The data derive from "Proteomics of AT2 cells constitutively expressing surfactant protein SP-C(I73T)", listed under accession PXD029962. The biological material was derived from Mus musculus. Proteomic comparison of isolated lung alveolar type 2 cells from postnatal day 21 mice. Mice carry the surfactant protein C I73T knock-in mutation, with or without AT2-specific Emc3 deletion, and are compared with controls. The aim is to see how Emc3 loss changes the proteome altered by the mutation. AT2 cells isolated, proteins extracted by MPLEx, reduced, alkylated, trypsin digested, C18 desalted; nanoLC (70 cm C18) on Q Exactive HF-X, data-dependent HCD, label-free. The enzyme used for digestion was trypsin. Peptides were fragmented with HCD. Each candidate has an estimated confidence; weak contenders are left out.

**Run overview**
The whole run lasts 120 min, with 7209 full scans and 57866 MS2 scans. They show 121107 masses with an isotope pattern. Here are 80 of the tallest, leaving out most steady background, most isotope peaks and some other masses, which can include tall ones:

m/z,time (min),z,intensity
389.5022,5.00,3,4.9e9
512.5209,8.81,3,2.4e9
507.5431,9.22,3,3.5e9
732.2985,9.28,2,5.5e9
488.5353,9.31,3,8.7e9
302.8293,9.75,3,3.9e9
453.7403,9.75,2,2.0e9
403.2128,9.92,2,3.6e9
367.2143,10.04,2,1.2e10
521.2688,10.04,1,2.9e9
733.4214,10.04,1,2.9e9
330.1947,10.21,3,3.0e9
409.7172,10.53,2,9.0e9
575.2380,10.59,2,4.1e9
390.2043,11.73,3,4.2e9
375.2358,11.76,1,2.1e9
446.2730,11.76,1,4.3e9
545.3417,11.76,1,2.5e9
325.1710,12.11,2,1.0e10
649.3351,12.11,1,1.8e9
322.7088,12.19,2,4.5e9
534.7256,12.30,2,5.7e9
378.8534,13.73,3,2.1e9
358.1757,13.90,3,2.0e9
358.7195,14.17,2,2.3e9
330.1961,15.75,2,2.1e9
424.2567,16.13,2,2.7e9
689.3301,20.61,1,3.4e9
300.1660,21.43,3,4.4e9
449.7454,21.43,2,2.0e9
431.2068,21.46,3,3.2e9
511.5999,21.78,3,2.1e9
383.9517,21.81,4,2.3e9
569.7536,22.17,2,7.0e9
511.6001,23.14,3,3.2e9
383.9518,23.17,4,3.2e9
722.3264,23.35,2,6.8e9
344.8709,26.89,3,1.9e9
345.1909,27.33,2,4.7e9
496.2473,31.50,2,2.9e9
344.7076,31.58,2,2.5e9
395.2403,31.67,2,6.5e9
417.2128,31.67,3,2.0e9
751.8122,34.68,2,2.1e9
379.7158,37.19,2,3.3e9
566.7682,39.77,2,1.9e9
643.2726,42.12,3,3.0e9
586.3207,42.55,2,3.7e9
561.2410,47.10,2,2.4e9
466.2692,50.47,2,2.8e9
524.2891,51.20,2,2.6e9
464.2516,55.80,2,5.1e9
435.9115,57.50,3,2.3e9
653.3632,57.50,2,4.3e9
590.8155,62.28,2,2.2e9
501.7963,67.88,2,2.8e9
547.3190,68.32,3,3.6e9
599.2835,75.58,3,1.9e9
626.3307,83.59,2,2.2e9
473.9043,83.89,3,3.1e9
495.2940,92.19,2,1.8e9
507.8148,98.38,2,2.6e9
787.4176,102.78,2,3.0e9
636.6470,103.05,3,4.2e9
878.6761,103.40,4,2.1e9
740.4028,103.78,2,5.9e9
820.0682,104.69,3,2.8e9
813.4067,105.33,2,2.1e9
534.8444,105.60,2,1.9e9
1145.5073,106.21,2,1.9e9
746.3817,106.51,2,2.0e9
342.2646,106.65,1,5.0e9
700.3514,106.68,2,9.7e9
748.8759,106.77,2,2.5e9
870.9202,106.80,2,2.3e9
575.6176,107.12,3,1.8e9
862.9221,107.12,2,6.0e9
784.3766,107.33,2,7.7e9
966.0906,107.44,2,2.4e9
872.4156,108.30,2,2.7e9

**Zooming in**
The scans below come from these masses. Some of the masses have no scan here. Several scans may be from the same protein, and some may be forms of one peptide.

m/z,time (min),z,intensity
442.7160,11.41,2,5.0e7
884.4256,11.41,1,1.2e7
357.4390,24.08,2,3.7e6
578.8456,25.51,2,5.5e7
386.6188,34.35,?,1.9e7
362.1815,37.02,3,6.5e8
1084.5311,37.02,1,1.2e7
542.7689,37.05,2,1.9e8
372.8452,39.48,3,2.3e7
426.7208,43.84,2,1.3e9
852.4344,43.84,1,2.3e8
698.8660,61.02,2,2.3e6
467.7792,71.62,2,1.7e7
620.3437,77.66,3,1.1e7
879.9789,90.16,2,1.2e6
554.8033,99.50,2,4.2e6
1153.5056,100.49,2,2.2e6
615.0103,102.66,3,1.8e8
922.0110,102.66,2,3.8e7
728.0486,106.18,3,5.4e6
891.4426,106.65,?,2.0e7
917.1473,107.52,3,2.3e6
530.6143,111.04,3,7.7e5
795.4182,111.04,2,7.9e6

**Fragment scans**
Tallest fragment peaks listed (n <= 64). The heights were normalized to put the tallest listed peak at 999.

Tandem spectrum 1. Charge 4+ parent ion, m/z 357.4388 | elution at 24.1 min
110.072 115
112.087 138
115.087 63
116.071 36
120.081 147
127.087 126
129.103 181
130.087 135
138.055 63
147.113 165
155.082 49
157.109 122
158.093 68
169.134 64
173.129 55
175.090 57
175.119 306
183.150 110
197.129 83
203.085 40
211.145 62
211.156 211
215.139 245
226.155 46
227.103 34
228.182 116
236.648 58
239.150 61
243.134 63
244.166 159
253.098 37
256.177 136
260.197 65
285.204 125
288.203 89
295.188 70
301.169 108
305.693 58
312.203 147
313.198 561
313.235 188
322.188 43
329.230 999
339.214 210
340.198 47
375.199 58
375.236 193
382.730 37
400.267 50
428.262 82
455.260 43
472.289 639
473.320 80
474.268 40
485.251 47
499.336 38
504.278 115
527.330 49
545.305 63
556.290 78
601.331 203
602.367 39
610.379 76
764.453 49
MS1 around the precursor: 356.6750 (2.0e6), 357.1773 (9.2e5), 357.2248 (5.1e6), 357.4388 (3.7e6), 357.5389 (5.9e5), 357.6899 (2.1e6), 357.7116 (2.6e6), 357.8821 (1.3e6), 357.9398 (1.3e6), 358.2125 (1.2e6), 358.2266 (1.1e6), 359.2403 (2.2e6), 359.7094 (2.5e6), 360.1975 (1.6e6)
Ion assignments: y1 +R 175.119; y2 +I 288.203; y3 +K(+57.02) 473.320; y4 +H 610.379; y4^2 305.693; y6 +GP 764.453; y6^2 382.730; b2 +AM 203.085; y1-H2O 157.109; y1-NH3 158.093; a2 175.090; imm(H) 110.072; imm(R-NH3) 112.087
First choice: AMAM(+15.99)ELGPHK(+57.02)IR [doubtful, 35%]

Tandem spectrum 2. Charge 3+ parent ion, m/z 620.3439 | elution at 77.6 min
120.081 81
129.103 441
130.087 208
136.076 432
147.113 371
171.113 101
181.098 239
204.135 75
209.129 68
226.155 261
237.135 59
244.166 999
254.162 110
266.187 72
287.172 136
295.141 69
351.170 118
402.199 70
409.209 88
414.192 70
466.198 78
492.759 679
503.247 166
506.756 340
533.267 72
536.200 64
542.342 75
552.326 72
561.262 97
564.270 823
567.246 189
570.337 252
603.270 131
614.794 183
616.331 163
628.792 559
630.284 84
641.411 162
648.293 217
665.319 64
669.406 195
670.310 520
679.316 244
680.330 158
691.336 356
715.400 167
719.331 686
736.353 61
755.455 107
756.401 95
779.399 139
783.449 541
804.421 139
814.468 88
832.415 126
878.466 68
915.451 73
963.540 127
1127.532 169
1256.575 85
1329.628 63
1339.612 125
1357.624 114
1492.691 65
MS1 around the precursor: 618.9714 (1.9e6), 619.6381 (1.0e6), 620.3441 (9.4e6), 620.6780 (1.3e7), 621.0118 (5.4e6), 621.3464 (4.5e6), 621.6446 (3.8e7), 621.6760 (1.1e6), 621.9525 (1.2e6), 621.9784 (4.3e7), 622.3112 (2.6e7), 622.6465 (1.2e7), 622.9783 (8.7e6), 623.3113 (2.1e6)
Ion assignments: y1 +K 147.113; y2 +G 204.135; y3 +M(+15.99) 351.170; y4 +D 466.198; y5 +T 567.246; y6 +L 680.330; y7 +V 779.399; y8 +V 878.466; b5 570.337; b6 +V 669.406; b7 +N 783.449; y1-H2O 129.103; y1-NH3 130.087; y3-CH4SO 287.172; y4-CH4SO 402.199; y5-CH4SO 503.247; y6-CH4SO 616.331; y7-CH4SO 715.400; y8-CH4SO 814.468; b5-H2O 552.326; b9-H2O 963.540; a5 542.342; a6 641.411; a7 755.455
First choice: IRVNSVNPTVVLTDM(+15.99)GK [confident, 99%]

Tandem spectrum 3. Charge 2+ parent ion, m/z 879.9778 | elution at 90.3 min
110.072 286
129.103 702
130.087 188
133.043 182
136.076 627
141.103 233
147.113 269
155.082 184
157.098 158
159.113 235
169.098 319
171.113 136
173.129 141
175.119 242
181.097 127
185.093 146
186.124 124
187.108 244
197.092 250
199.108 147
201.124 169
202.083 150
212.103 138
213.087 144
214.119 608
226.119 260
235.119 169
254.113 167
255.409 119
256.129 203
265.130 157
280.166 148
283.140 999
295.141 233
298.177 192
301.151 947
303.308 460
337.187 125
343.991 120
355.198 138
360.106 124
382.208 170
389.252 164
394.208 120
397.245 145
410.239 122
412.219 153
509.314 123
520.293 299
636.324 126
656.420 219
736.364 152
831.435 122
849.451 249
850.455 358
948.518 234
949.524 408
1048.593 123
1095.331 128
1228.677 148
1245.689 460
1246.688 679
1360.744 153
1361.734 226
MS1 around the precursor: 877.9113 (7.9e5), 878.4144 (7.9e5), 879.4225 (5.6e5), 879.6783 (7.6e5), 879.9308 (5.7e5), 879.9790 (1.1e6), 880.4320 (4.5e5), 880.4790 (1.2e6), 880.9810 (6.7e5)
Ion assignments: y1 +K 147.113; y3 +GK(+57.02) 389.252; y4 +M 520.293; y6 +TD 736.364; y7 +L 849.451; y8 +V 948.518; y11 +PTV 1245.689; b2 +VN 214.119; b3 +S 301.151; y1-H2O 129.103; y1-NH3 130.087; y7-H2O 831.435; b2-NH3 197.092; b3-H2O 283.140; b4-H2O 382.208; a2 186.124; internal PTV-H2O 280.166; internal PTV 298.177; internal PTVV 397.245; internal VNPT 412.219; y11 M+1 1246.688
First choice: VNSVNPTVVLTDMGK(+57.02)K [leaning, 70%]

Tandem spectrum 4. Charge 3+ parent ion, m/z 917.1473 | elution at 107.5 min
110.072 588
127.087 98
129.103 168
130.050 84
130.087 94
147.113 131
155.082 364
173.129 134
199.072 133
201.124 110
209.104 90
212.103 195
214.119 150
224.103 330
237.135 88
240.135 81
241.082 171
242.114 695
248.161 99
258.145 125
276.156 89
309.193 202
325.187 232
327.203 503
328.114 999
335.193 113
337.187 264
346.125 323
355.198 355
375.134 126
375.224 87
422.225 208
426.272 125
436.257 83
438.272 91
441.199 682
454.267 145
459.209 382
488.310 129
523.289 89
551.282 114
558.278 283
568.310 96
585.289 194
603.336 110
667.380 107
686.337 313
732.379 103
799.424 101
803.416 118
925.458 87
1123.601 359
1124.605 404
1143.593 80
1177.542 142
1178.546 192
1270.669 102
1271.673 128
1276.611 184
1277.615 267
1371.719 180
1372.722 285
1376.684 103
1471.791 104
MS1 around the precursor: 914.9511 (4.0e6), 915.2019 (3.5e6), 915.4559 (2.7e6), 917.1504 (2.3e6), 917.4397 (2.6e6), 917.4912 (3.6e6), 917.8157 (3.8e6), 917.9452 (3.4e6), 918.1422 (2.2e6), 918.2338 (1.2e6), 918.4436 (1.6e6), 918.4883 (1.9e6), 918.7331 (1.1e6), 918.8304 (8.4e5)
Ion assignments: y1 +K 147.113; y2 +T 248.161; y3 +S 335.193; y4 +S 422.225; y5 +Y 585.289; y6 +T 686.337; y7 +I 799.424; y10 +PNL 1123.601; y11 +F 1270.669; y12 +T 1371.719; b2 +PG 155.082; b3 +S 242.114; b4 +I 355.198; b5 +V 454.267; b6 +N 568.310; b7 +V 667.380; y1-H2O 129.103; y1-NH3 130.087; b3-H2O 224.103; b4-H2O 337.187; b5-H2O 436.257; b6-NH3 551.282; a2 127.087; a3 214.119; a4 327.203; a5 426.272; internal GSI-H2O 240.135; internal GSI 258.145; internal PNL 325.187; internal PNLI 438.272; imm(H) 110.072; y10 M+1 1124.605; y11 M+1 1271.673; y12 M+1 1372.722
First choice: PGSIVNVSSMVAHVTFPNLITYSSTK [confident, 99%]

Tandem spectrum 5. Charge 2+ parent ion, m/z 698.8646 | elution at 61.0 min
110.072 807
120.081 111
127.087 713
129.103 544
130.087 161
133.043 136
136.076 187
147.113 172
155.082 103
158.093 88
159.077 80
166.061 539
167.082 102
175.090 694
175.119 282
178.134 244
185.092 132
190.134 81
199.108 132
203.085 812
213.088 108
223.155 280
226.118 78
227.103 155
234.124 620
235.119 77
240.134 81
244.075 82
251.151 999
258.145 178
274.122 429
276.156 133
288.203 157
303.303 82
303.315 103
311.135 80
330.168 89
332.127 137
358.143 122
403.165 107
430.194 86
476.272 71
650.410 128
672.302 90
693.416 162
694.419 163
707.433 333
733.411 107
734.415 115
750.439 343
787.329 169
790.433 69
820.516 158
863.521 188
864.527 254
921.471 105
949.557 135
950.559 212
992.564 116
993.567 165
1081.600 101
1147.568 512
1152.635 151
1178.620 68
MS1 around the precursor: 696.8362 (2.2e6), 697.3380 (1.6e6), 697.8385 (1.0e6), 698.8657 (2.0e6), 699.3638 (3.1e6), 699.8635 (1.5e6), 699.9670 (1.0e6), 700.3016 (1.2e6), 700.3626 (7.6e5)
Ion assignments: y1 +R 175.119; y2 +I 288.203; y5 +PHK(+43.01) 693.416; y6 +G 750.439; y7 +L 863.521; y8 +E 992.564; b2 +AM 203.085; b3 +A 274.122; y1-NH3 158.093; y6-NH3 733.411; a2 175.090; internal AME 332.127; imm(H) 110.072
First choice: AMAMELGPHK(+43.01)IR [leaning, 65%]

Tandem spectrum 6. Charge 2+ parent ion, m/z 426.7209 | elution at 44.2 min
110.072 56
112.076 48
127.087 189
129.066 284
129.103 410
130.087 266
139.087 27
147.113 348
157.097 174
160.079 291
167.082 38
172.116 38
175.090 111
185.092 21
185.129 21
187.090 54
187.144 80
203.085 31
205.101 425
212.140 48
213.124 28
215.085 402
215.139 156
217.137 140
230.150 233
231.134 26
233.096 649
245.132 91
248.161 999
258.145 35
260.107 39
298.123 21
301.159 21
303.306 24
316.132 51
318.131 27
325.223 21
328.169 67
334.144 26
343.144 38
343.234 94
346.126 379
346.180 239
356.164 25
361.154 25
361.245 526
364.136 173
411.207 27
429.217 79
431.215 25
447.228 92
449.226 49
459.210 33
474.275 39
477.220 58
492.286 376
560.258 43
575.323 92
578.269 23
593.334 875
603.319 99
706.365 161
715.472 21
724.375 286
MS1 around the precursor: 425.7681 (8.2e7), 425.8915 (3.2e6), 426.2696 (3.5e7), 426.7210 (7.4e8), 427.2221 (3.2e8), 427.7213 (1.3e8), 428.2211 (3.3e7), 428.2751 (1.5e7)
Ion assignments: y1 +K 147.113; y2 +T 248.161; y3 +L 361.245; y4 +M 492.286; y5 +T 593.334; y6 +M 724.375; b2 +GA 129.066; b3 +M 260.107; b4 +T 361.154; y1-H2O 129.103; y1-NH3 130.087; y2-H2O 230.150; y2-NH3 231.134; y3-H2O 343.234; y4-H2O 474.275; y5-H2O 575.323; y6-H2O 706.365; b4-H2O 343.144; internal AM-CO 175.090; internal LT-CO 187.144; internal AM 203.085; internal MT-CO 205.101; internal MT-H2O 215.085; internal LT 215.139; internal ML-CO 217.137; internal MT 233.096; internal ML 245.132; internal TML-H2O 328.169; internal MTM-H2O 346.126; internal TML 346.180; internal MTM 364.136; internal TMLT 447.228; internal MTML 477.220
First choice: GAMTMLTK [confident, 99%]

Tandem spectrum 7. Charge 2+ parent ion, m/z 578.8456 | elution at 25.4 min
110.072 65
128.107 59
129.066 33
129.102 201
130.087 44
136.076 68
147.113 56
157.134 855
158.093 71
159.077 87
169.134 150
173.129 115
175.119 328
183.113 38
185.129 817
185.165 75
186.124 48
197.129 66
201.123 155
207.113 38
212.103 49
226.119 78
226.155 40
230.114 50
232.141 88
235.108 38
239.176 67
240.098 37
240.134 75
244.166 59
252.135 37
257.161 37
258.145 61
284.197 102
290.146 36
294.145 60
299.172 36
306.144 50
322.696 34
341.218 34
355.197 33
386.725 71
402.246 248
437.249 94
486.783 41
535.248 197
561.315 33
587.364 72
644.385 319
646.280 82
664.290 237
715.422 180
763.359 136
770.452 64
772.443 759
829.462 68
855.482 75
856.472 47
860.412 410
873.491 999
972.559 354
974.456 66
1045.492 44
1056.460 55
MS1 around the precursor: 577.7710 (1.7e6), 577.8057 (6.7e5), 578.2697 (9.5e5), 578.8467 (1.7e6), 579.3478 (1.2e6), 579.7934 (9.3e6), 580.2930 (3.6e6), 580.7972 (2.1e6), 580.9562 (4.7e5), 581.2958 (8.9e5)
Ion assignments: y1 +R 175.119; y2 +G 232.141; y4 +GI 402.246; y5 +K(+57.02) 587.364; y6 +G 644.385; y6^2 322.696; y7 +A 715.422; y8 +G 772.443; y8^2 386.725; y9 +T 873.491; y9^2 437.249; y10 +V 972.559; y10^2 486.783; b2 +AL 185.129; b3 +V 284.197; y1-NH3 158.093; y9-H2O 855.482; y9-NH3 856.472; a2 157.134; internal GA 129.066; internal TG 159.077; internal VT-CO 173.129; internal VT-H2O 183.113; internal VT 201.123; internal TGA-H2O 212.103; internal TGA 230.114; internal VTG-H2O 240.134; internal VTG 258.145
First choice: ALVTGAGK(+57.02)GIGR [leaning, 75%]

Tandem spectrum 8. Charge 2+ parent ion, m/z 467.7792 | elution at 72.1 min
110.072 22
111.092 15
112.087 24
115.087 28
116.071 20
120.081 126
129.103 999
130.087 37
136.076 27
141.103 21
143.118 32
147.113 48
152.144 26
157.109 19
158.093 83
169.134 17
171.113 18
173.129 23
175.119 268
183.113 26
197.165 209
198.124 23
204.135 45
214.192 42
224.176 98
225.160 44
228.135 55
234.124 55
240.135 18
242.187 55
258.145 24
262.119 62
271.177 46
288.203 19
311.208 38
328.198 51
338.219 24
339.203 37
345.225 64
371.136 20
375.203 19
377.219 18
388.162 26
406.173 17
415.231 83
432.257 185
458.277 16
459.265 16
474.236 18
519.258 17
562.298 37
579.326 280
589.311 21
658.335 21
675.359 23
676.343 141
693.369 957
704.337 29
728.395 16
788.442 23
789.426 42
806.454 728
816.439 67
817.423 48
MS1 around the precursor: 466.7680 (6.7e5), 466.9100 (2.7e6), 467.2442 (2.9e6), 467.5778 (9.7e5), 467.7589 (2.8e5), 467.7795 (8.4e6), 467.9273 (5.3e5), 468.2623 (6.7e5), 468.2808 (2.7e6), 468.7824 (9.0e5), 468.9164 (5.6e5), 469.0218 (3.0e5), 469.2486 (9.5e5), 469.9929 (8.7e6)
Ion assignments: y1 +R 175.119; y2 +L 288.203; y3 +G 345.225; y4 +S 432.257; y5 +F 579.326; y6 +N 693.369; y7 +L 806.454; b2 +KL 242.187; y1-H2O 157.109; y1-NH3 158.093; y2-NH3 271.177; y3-NH3 328.198; y4-NH3 415.231; y5-NH3 562.298; y6-H2O 675.359; y6-NH3 676.343; y7-H2O 788.442; y7-NH3 789.426; b2-H2O 224.176; b2-NH3 225.160; b3-H2O 338.219; b3-NH3 339.203; a2 214.192; p-NH3^2 459.265; internal GL-CO 143.118; internal GL 171.113; internal LN 228.135; internal NF-CO 234.124; internal SGL-H2O 240.135; internal SGL 258.145; internal NF 262.119; internal LNF 375.203; internal NFSG 406.173; imm(R-NH3) 112.087; imm(F) 120.081
First choice: KLNFSGLR [confident, 99%]

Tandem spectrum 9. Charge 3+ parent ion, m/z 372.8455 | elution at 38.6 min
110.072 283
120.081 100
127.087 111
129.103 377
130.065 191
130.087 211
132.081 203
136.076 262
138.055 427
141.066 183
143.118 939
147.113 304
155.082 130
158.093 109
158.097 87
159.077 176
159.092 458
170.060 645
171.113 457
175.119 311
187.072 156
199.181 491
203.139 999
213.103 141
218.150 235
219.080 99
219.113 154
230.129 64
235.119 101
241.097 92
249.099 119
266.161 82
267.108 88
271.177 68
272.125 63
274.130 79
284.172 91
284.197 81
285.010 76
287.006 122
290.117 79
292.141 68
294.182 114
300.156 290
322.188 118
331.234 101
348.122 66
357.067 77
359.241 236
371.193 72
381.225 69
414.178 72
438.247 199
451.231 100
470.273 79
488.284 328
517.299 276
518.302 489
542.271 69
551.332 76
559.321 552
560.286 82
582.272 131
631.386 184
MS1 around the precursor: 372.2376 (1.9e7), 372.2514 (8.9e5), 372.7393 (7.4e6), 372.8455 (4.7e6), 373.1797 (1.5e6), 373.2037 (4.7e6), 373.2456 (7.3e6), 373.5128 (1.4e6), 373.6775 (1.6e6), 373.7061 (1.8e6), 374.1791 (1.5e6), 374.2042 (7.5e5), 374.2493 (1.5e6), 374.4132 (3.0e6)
Ion assignments: y1 +K 147.113; y2 +H 284.172; y3 +P 381.225; y4 +G 438.247; y5 +L 551.332; y8^3 +AM(+15.99)E 300.156; b2 +AM(+15.99) 219.080; b3 +A 290.117; y1-H2O 129.103; y1-NH3 130.087; y2-H2O 266.161; b2-CH4SO 155.082; imm(H) 110.072
First choice: AM(+15.99)AM(+15.99)ELGPHK [fairly confident, 90%]

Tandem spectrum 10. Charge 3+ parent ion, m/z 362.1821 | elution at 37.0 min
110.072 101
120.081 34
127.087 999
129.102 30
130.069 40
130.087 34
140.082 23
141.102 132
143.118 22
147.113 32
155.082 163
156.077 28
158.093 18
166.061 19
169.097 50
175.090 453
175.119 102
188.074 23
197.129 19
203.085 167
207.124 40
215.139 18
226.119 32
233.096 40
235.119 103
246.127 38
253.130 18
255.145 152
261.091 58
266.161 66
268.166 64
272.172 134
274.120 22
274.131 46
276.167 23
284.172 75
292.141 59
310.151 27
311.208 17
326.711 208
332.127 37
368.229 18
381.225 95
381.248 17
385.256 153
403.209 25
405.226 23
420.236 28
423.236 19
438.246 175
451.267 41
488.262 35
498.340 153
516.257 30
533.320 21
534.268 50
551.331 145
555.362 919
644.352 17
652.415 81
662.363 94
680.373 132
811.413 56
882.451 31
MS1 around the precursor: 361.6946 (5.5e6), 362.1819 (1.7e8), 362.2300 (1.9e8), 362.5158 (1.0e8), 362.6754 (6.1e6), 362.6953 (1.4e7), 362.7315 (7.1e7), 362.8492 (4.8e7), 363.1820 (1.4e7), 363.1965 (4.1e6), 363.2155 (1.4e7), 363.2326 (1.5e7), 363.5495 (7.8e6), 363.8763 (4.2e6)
Compared with scan 9, this peptide measures about 31.99 Da lighter. Shared peaks include that scan's y1, y2, y3, y4 and y5.
Ion assignments: y1 +K 147.113; y2 +H 284.172; y3 +P 381.225; y4 +G 438.246; y5 +L 551.331; y5^2 276.167; y6 +E 680.373; y7 +M 811.413; y8 +A 882.451; b2 +AM 203.085; b3 +A 274.120; y1-H2O 129.102; y1-NH3 130.087; y2-H2O 266.161; y4-H2O 420.236; y6-H2O 662.363; a2 175.090; a3 246.127; internal LGP 268.166; internal GPH 292.141; internal AME 332.127; internal LGPH 405.226; imm(H) 110.072
First choice: AMAMELGPHK [confident, 99%]

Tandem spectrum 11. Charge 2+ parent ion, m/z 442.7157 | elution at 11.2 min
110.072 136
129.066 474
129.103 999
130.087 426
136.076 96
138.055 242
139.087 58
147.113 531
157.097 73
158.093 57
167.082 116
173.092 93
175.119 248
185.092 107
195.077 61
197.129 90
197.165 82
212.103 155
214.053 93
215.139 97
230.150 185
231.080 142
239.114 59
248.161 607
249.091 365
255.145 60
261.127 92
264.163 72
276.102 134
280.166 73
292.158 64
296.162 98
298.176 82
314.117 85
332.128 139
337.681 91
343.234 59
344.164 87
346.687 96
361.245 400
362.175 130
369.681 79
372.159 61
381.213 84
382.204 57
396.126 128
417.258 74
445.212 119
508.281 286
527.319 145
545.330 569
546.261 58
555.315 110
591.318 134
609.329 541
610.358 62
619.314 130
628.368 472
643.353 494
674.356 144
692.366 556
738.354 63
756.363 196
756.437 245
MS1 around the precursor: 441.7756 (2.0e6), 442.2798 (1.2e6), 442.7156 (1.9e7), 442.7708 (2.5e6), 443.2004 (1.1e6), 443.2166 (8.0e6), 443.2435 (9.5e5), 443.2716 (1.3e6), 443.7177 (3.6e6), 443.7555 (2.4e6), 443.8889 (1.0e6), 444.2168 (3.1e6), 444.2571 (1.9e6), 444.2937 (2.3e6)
Compared with scan 6, this peptide measures about 31.99 Da heavier. The peaks in common include that scan's b2, y1, y2 and y3. Shifted by that mass: scan 6's y6 to 756.363.
Ion assignments: y1 +K 147.113; y2 +T 248.161; y3 +L 361.245; y4 +M(+15.99) 508.281; y5 +T 609.329; y6 +M(+15.99) 756.363; b2 +GA 129.066; b3 +M(+15.99) 276.102; y1-H2O 129.103; y1-NH3 130.087; y2-H2O 230.150; y3-H2O 343.234; y5-CH4SO 545.330; y5-H2O 591.318; y5-H2O^2 296.162; y6-CH4SO 692.366; y6-H2O 738.354; y6-H2O^2 369.681; b3-CH4SO 212.103; internal TM(+15.99)L-H2O 344.164; internal TM(+15.99)L 362.175; internal M(+15.99)TM(+15.99) 396.126
First choice: GAM(+15.99)TM(+15.99)LTK [confident, 99%]

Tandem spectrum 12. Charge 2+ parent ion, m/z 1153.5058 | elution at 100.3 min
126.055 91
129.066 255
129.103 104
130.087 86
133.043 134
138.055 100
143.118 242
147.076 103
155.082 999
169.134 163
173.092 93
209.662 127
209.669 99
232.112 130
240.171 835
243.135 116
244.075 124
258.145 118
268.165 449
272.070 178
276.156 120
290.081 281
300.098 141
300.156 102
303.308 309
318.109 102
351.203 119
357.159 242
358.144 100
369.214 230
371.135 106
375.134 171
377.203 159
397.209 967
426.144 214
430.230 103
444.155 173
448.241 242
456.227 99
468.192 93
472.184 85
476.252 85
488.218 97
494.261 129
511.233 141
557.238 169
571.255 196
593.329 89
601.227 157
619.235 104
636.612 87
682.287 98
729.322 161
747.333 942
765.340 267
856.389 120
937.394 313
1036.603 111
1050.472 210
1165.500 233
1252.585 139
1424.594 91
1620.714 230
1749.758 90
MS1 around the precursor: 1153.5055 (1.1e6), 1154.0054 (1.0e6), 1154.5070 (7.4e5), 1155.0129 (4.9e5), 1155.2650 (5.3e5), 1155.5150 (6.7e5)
Ion assignments: y2 +EK 276.156; y3 +T 377.203; y4 +A 448.241; y6 +W(+15.99)D 765.340; y8 +GD 937.394; y9 +L 1050.472; y10 +D 1165.500; y12 +C(+57.02)V 1424.594; y14 +PV 1620.714; y15 +E 1749.758; b2 +EC(+57.02) 290.081; b4 +PG 444.155; b5 +I 557.238; y1-H2O 129.103; y1-NH3 130.087; y2-H2O 258.145; y4-H2O 430.230; y6-H2O 747.333; b2-H2O 272.070; b4-H2O 426.144; internal PGI 268.165; internal GIE 300.156; internal PVC(+57.02) 357.159; internal C(+57.02)VD 375.134; internal PGIE 397.209; internal PVC(+57.02)V 456.227; internal C(+57.02)VDL 488.218; internal PGIEP 494.261; internal PVC(+57.02)VD 571.255; internal PGIEPV 593.329; imm(C(cam)) 133.043
First choice: EC(+57.02)PGIEPVC(+57.02)VDLGDW(+15.99)DATEK [leaning, 75%]

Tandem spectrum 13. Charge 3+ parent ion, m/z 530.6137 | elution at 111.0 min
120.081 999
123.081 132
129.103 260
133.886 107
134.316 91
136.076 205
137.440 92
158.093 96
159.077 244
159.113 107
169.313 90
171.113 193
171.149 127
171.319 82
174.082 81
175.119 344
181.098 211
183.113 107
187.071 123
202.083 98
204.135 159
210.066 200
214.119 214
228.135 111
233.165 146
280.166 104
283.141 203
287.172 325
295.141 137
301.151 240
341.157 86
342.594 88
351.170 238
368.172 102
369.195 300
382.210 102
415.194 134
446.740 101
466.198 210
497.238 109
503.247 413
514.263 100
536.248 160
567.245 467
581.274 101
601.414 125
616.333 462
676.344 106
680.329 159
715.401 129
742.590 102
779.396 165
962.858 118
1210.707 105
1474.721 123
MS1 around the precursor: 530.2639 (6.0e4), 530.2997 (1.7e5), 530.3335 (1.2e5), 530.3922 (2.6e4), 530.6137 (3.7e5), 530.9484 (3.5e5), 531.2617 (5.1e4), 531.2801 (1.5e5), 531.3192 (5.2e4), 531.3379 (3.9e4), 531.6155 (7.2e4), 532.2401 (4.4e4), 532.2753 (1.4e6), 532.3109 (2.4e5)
Against scan 2, the neutral mass is about 269.19 Da lighter. Shared peaks include that scan's y2, y3, y4, y5, y6 and y7. Shifted by that mass: that scan's b5 to 301.151 (b3 here), b7 to 514.263 (b5 here).
Ion assignments: y2 +GK 204.135; y3 +M(+15.99) 351.170; y4 +D 466.198; y5 +T 567.245; y6 +L 680.329; y7 +V 779.396; b2 +VN 214.119; b3 +S 301.151; b5 +VN 514.263; y1-H2O 129.103; y3-CH4SO 287.172; y5-CH4SO 503.247; y6-CH4SO 616.333; y7-CH4SO 715.401; b3-H2O 283.141; b4-H2O 382.210; b5-NH3 497.238; internal NSVN 415.194
First choice: VNSVNPTVVLTDM(+15.99)GK [confident, 99%]

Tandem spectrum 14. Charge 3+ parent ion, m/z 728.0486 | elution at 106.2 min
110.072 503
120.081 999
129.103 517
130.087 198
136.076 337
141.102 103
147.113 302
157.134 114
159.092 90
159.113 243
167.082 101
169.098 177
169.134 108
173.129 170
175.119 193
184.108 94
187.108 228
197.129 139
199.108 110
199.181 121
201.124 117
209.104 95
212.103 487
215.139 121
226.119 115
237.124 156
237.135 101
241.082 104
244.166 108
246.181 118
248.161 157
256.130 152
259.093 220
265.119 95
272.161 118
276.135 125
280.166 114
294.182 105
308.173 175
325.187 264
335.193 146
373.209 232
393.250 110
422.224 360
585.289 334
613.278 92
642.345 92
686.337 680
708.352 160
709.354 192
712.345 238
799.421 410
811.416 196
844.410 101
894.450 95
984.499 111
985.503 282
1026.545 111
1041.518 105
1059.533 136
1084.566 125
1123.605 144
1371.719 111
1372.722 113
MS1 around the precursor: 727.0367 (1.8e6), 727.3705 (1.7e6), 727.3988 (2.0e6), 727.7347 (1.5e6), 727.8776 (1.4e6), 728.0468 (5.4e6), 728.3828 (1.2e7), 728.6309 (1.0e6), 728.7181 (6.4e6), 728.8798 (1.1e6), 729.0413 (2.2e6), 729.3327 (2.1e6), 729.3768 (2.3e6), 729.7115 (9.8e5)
Relative to scan 4, the neutral mass is about 567.30 Da lighter. Shared peaks include scan 4's y2, y3, y4, y5, y6, y7, y10 and y12.
Ion assignments: y1 +K 147.113; y2 +T 248.161; y3 +S 335.193; y4 +S 422.224; y5 +Y 585.289; y6 +T 686.337; y7 +I 799.421; y9 +NL 1026.545; y10 +P 1123.605; y12 +TF 1371.719; b2 +VS 187.108; b7 712.345; b8 +V 811.416; b10 +TF 1059.533; y1-H2O 129.103; y1-NH3 130.087; b2-H2O 169.098; b3-H2O 256.130; b9-H2O 894.450; b10-H2O 1041.518; a2 159.113; internal VT-CO 173.129; internal PN-CO 184.108; internal IT-H2O 197.129; internal VT 201.124; internal AH 209.104; internal PN 212.103; internal IT 215.139; internal TY-CO 237.124; internal HV 237.135; internal TY 265.119; internal VAH 308.173; internal PNL 325.187; imm(H) 110.072; imm(F) 120.081; imm(Y) 136.076; y12 M+1 1372.722
First choice: VSSMVAHVTFPNLITYSSTK [confident, 99%]

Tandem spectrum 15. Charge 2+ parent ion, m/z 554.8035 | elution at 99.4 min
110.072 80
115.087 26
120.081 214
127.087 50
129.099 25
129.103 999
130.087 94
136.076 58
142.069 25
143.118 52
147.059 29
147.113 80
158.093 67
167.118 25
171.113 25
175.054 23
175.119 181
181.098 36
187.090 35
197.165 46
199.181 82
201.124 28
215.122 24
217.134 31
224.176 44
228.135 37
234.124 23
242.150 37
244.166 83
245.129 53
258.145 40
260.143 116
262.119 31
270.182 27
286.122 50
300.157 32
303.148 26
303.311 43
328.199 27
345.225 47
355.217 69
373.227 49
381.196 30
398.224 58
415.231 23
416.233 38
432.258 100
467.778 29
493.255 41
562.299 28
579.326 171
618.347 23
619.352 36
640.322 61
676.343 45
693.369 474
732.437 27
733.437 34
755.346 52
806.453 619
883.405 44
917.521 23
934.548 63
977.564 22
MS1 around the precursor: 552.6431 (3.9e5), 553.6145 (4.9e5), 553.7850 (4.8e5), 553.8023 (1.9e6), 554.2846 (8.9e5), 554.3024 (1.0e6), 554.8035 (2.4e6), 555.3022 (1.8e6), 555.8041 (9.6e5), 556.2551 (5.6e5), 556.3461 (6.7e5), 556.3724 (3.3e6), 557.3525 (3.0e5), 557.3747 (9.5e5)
Relative to scan 8, this peptide measures about 174.05 Da heavier. The peaks in common include that scan's y1, y3, y4, y5, y6 and y7. Moved by the same mass: that scan's b2 to 416.233 (b3 here).
Ion assignments: y1 +R 175.119; y3 +GL 345.225; y4 +S 432.258; y5 +F 579.326; y6 +N 693.369; y7 +L 806.453; y8 +K 934.548; y8^2 467.778; b1 +(+43.01)-M 175.054; b2 +K 303.148; b3 +L 416.233; y1-NH3 158.093; y3-NH3 328.199; y4-NH3 415.231; y5-NH3 562.299; y6-NH3 676.343; y8-NH3 917.521; b2-NH3 286.122; b3-H2O 398.224; a1 147.059; internal GL-CO 143.118; internal GL 171.113; internal LN 228.135; internal NF-CO 234.124; internal SGL 258.145; internal NF 262.119; imm(F) 120.081
First choice: (+43.01)-MKLNFSGLR [fairly confident, 90%]

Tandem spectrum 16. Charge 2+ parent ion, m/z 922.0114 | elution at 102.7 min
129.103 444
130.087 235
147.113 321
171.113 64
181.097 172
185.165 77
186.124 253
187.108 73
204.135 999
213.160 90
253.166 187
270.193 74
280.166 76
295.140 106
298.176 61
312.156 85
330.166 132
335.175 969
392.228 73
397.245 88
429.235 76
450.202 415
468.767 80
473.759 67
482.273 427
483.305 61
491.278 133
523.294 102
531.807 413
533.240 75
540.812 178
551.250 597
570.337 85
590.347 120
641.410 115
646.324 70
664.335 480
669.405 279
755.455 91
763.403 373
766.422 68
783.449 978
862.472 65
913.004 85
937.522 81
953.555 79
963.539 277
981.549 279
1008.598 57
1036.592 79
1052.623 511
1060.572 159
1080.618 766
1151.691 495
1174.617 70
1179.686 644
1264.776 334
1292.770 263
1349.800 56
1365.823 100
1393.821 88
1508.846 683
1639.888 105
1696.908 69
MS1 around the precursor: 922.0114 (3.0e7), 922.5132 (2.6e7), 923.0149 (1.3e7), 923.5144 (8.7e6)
Relative to scan 2, the neutral mass is about 16.00 Da lighter. The peaks in common include that scan's b5, b6, b7, y1 and y2. Shifted by that mass: that scan's y3 to 335.175, y4 to 450.202, y5 to 551.250, y6 to 664.335, y7 to 763.403.
Ion assignments: y1 +K 147.113; y2 +G 204.135; y3 +M 335.175; y4 +D 450.202; y5 +T 551.250; y6 +L 664.335; y7 +V 763.403; y8 +V 862.472; y10 +PT 1060.572; y11 +N 1174.617; b2 +IR 270.193; b4 +VN 483.305; b5 +S 570.337; b6 +V 669.405; b7 +N 783.449; b9 +PT 981.549; b9^2 491.278; b10 +V 1080.618; b10^2 540.812; b11 +V 1179.686; b11^2 590.347; b12 +L 1292.770; b13 +T 1393.821; b14 +D 1508.846; b15 +M 1639.888; b16 +G 1696.908; y1-H2O 129.103; y1-NH3 130.087; y2-H2O 186.124; y2-NH3 187.108; y5-H2O 533.240; y6-H2O 646.324; b2-NH3 253.166; b7-NH3 766.422; b9-H2O 963.539; b9-H2O^2 482.273; b10-H2O^2 531.807; a6 641.410; a7 755.455; a9 953.555; a10 1052.623; a11 1151.691; a12 1264.776; a13 1365.823; p-H2O^2 913.004; internal VL-CO 185.165; internal VL 213.160; internal PTV-H2O 280.166; internal PTV 298.176; internal LTD-H2O 312.156; internal LTD 330.166; internal PTVV 397.245; internal VLTD 429.235
First choice: IRVNSVNPTVVLTDMGK [confident, 99%]

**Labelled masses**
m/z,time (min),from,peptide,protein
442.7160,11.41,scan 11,GAM(+15.99)TM(+15.99)LTK,Cbr2
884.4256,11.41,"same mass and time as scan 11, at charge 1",GAM(+15.99)TM(+15.99)LTK,Cbr2
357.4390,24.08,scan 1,AMAM(+15.99)ELGPHK(+57.02)IR (only a guess),"Cbr2, if the peptide is right"
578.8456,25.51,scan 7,ALVTGAGK(+57.02)GIGR (uncertain),"Cbr2 (or a close relative), if the peptide is right"
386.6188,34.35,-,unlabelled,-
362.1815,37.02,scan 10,AMAMELGPHK,Cbr2
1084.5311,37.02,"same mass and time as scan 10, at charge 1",AMAMELGPHK,Cbr2
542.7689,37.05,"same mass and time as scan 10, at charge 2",AMAMELGPHK,Cbr2
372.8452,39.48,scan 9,AM(+15.99)AM(+15.99)ELGPHK,Cbr2
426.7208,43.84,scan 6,GAMTMLTK,Cbr2
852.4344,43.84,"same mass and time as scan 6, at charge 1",GAMTMLTK,Cbr2
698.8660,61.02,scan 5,AMAMELGPHK(+43.01)IR (uncertain),"Cbr2, if the peptide is right"
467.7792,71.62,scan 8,KLNFSGLR,Cbr2
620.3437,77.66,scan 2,IRVNSVNPTVVLTDM(+15.99)GK,Cbr2
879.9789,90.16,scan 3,VNSVNPTVVLTDMGK(+57.02)K (uncertain),"Cbr2, if the peptide is right"
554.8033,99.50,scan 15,(+43.01)-MKLNFSGLR,Cbr2
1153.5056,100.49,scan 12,EC(+57.02)PGIEPVC(+57.02)VDLGDW(+15.99)DATEK (uncertain),"Cbr2, if the peptide is right"
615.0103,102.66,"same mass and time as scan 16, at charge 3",IRVNSVNPTVVLTDMGK,Cbr2
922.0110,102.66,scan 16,IRVNSVNPTVVLTDMGK,Cbr2
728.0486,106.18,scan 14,VSSMVAHVTFPNLITYSSTK,Cbr2
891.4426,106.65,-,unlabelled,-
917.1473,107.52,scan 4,PGSIVNVSSMVAHVTFPNLITYSSTK,Cbr2
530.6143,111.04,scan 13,VNSVNPTVVLTDM(+15.99)GK,Cbr2
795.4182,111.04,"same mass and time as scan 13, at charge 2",VNSVNPTVVLTDM(+15.99)GK,Cbr2

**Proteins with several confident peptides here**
- Scans 2, 4, 6, 8, 9, 10, 11, 13, 14, 15 and 16: 8 peptides of Carbonyl reductase [NADPH] 2 (Cbr2, P08074). These scans cover residues 1-9 and 128-188 of its 244 residues. Scans 1, 3, 5, 7 and 12 may belong here too.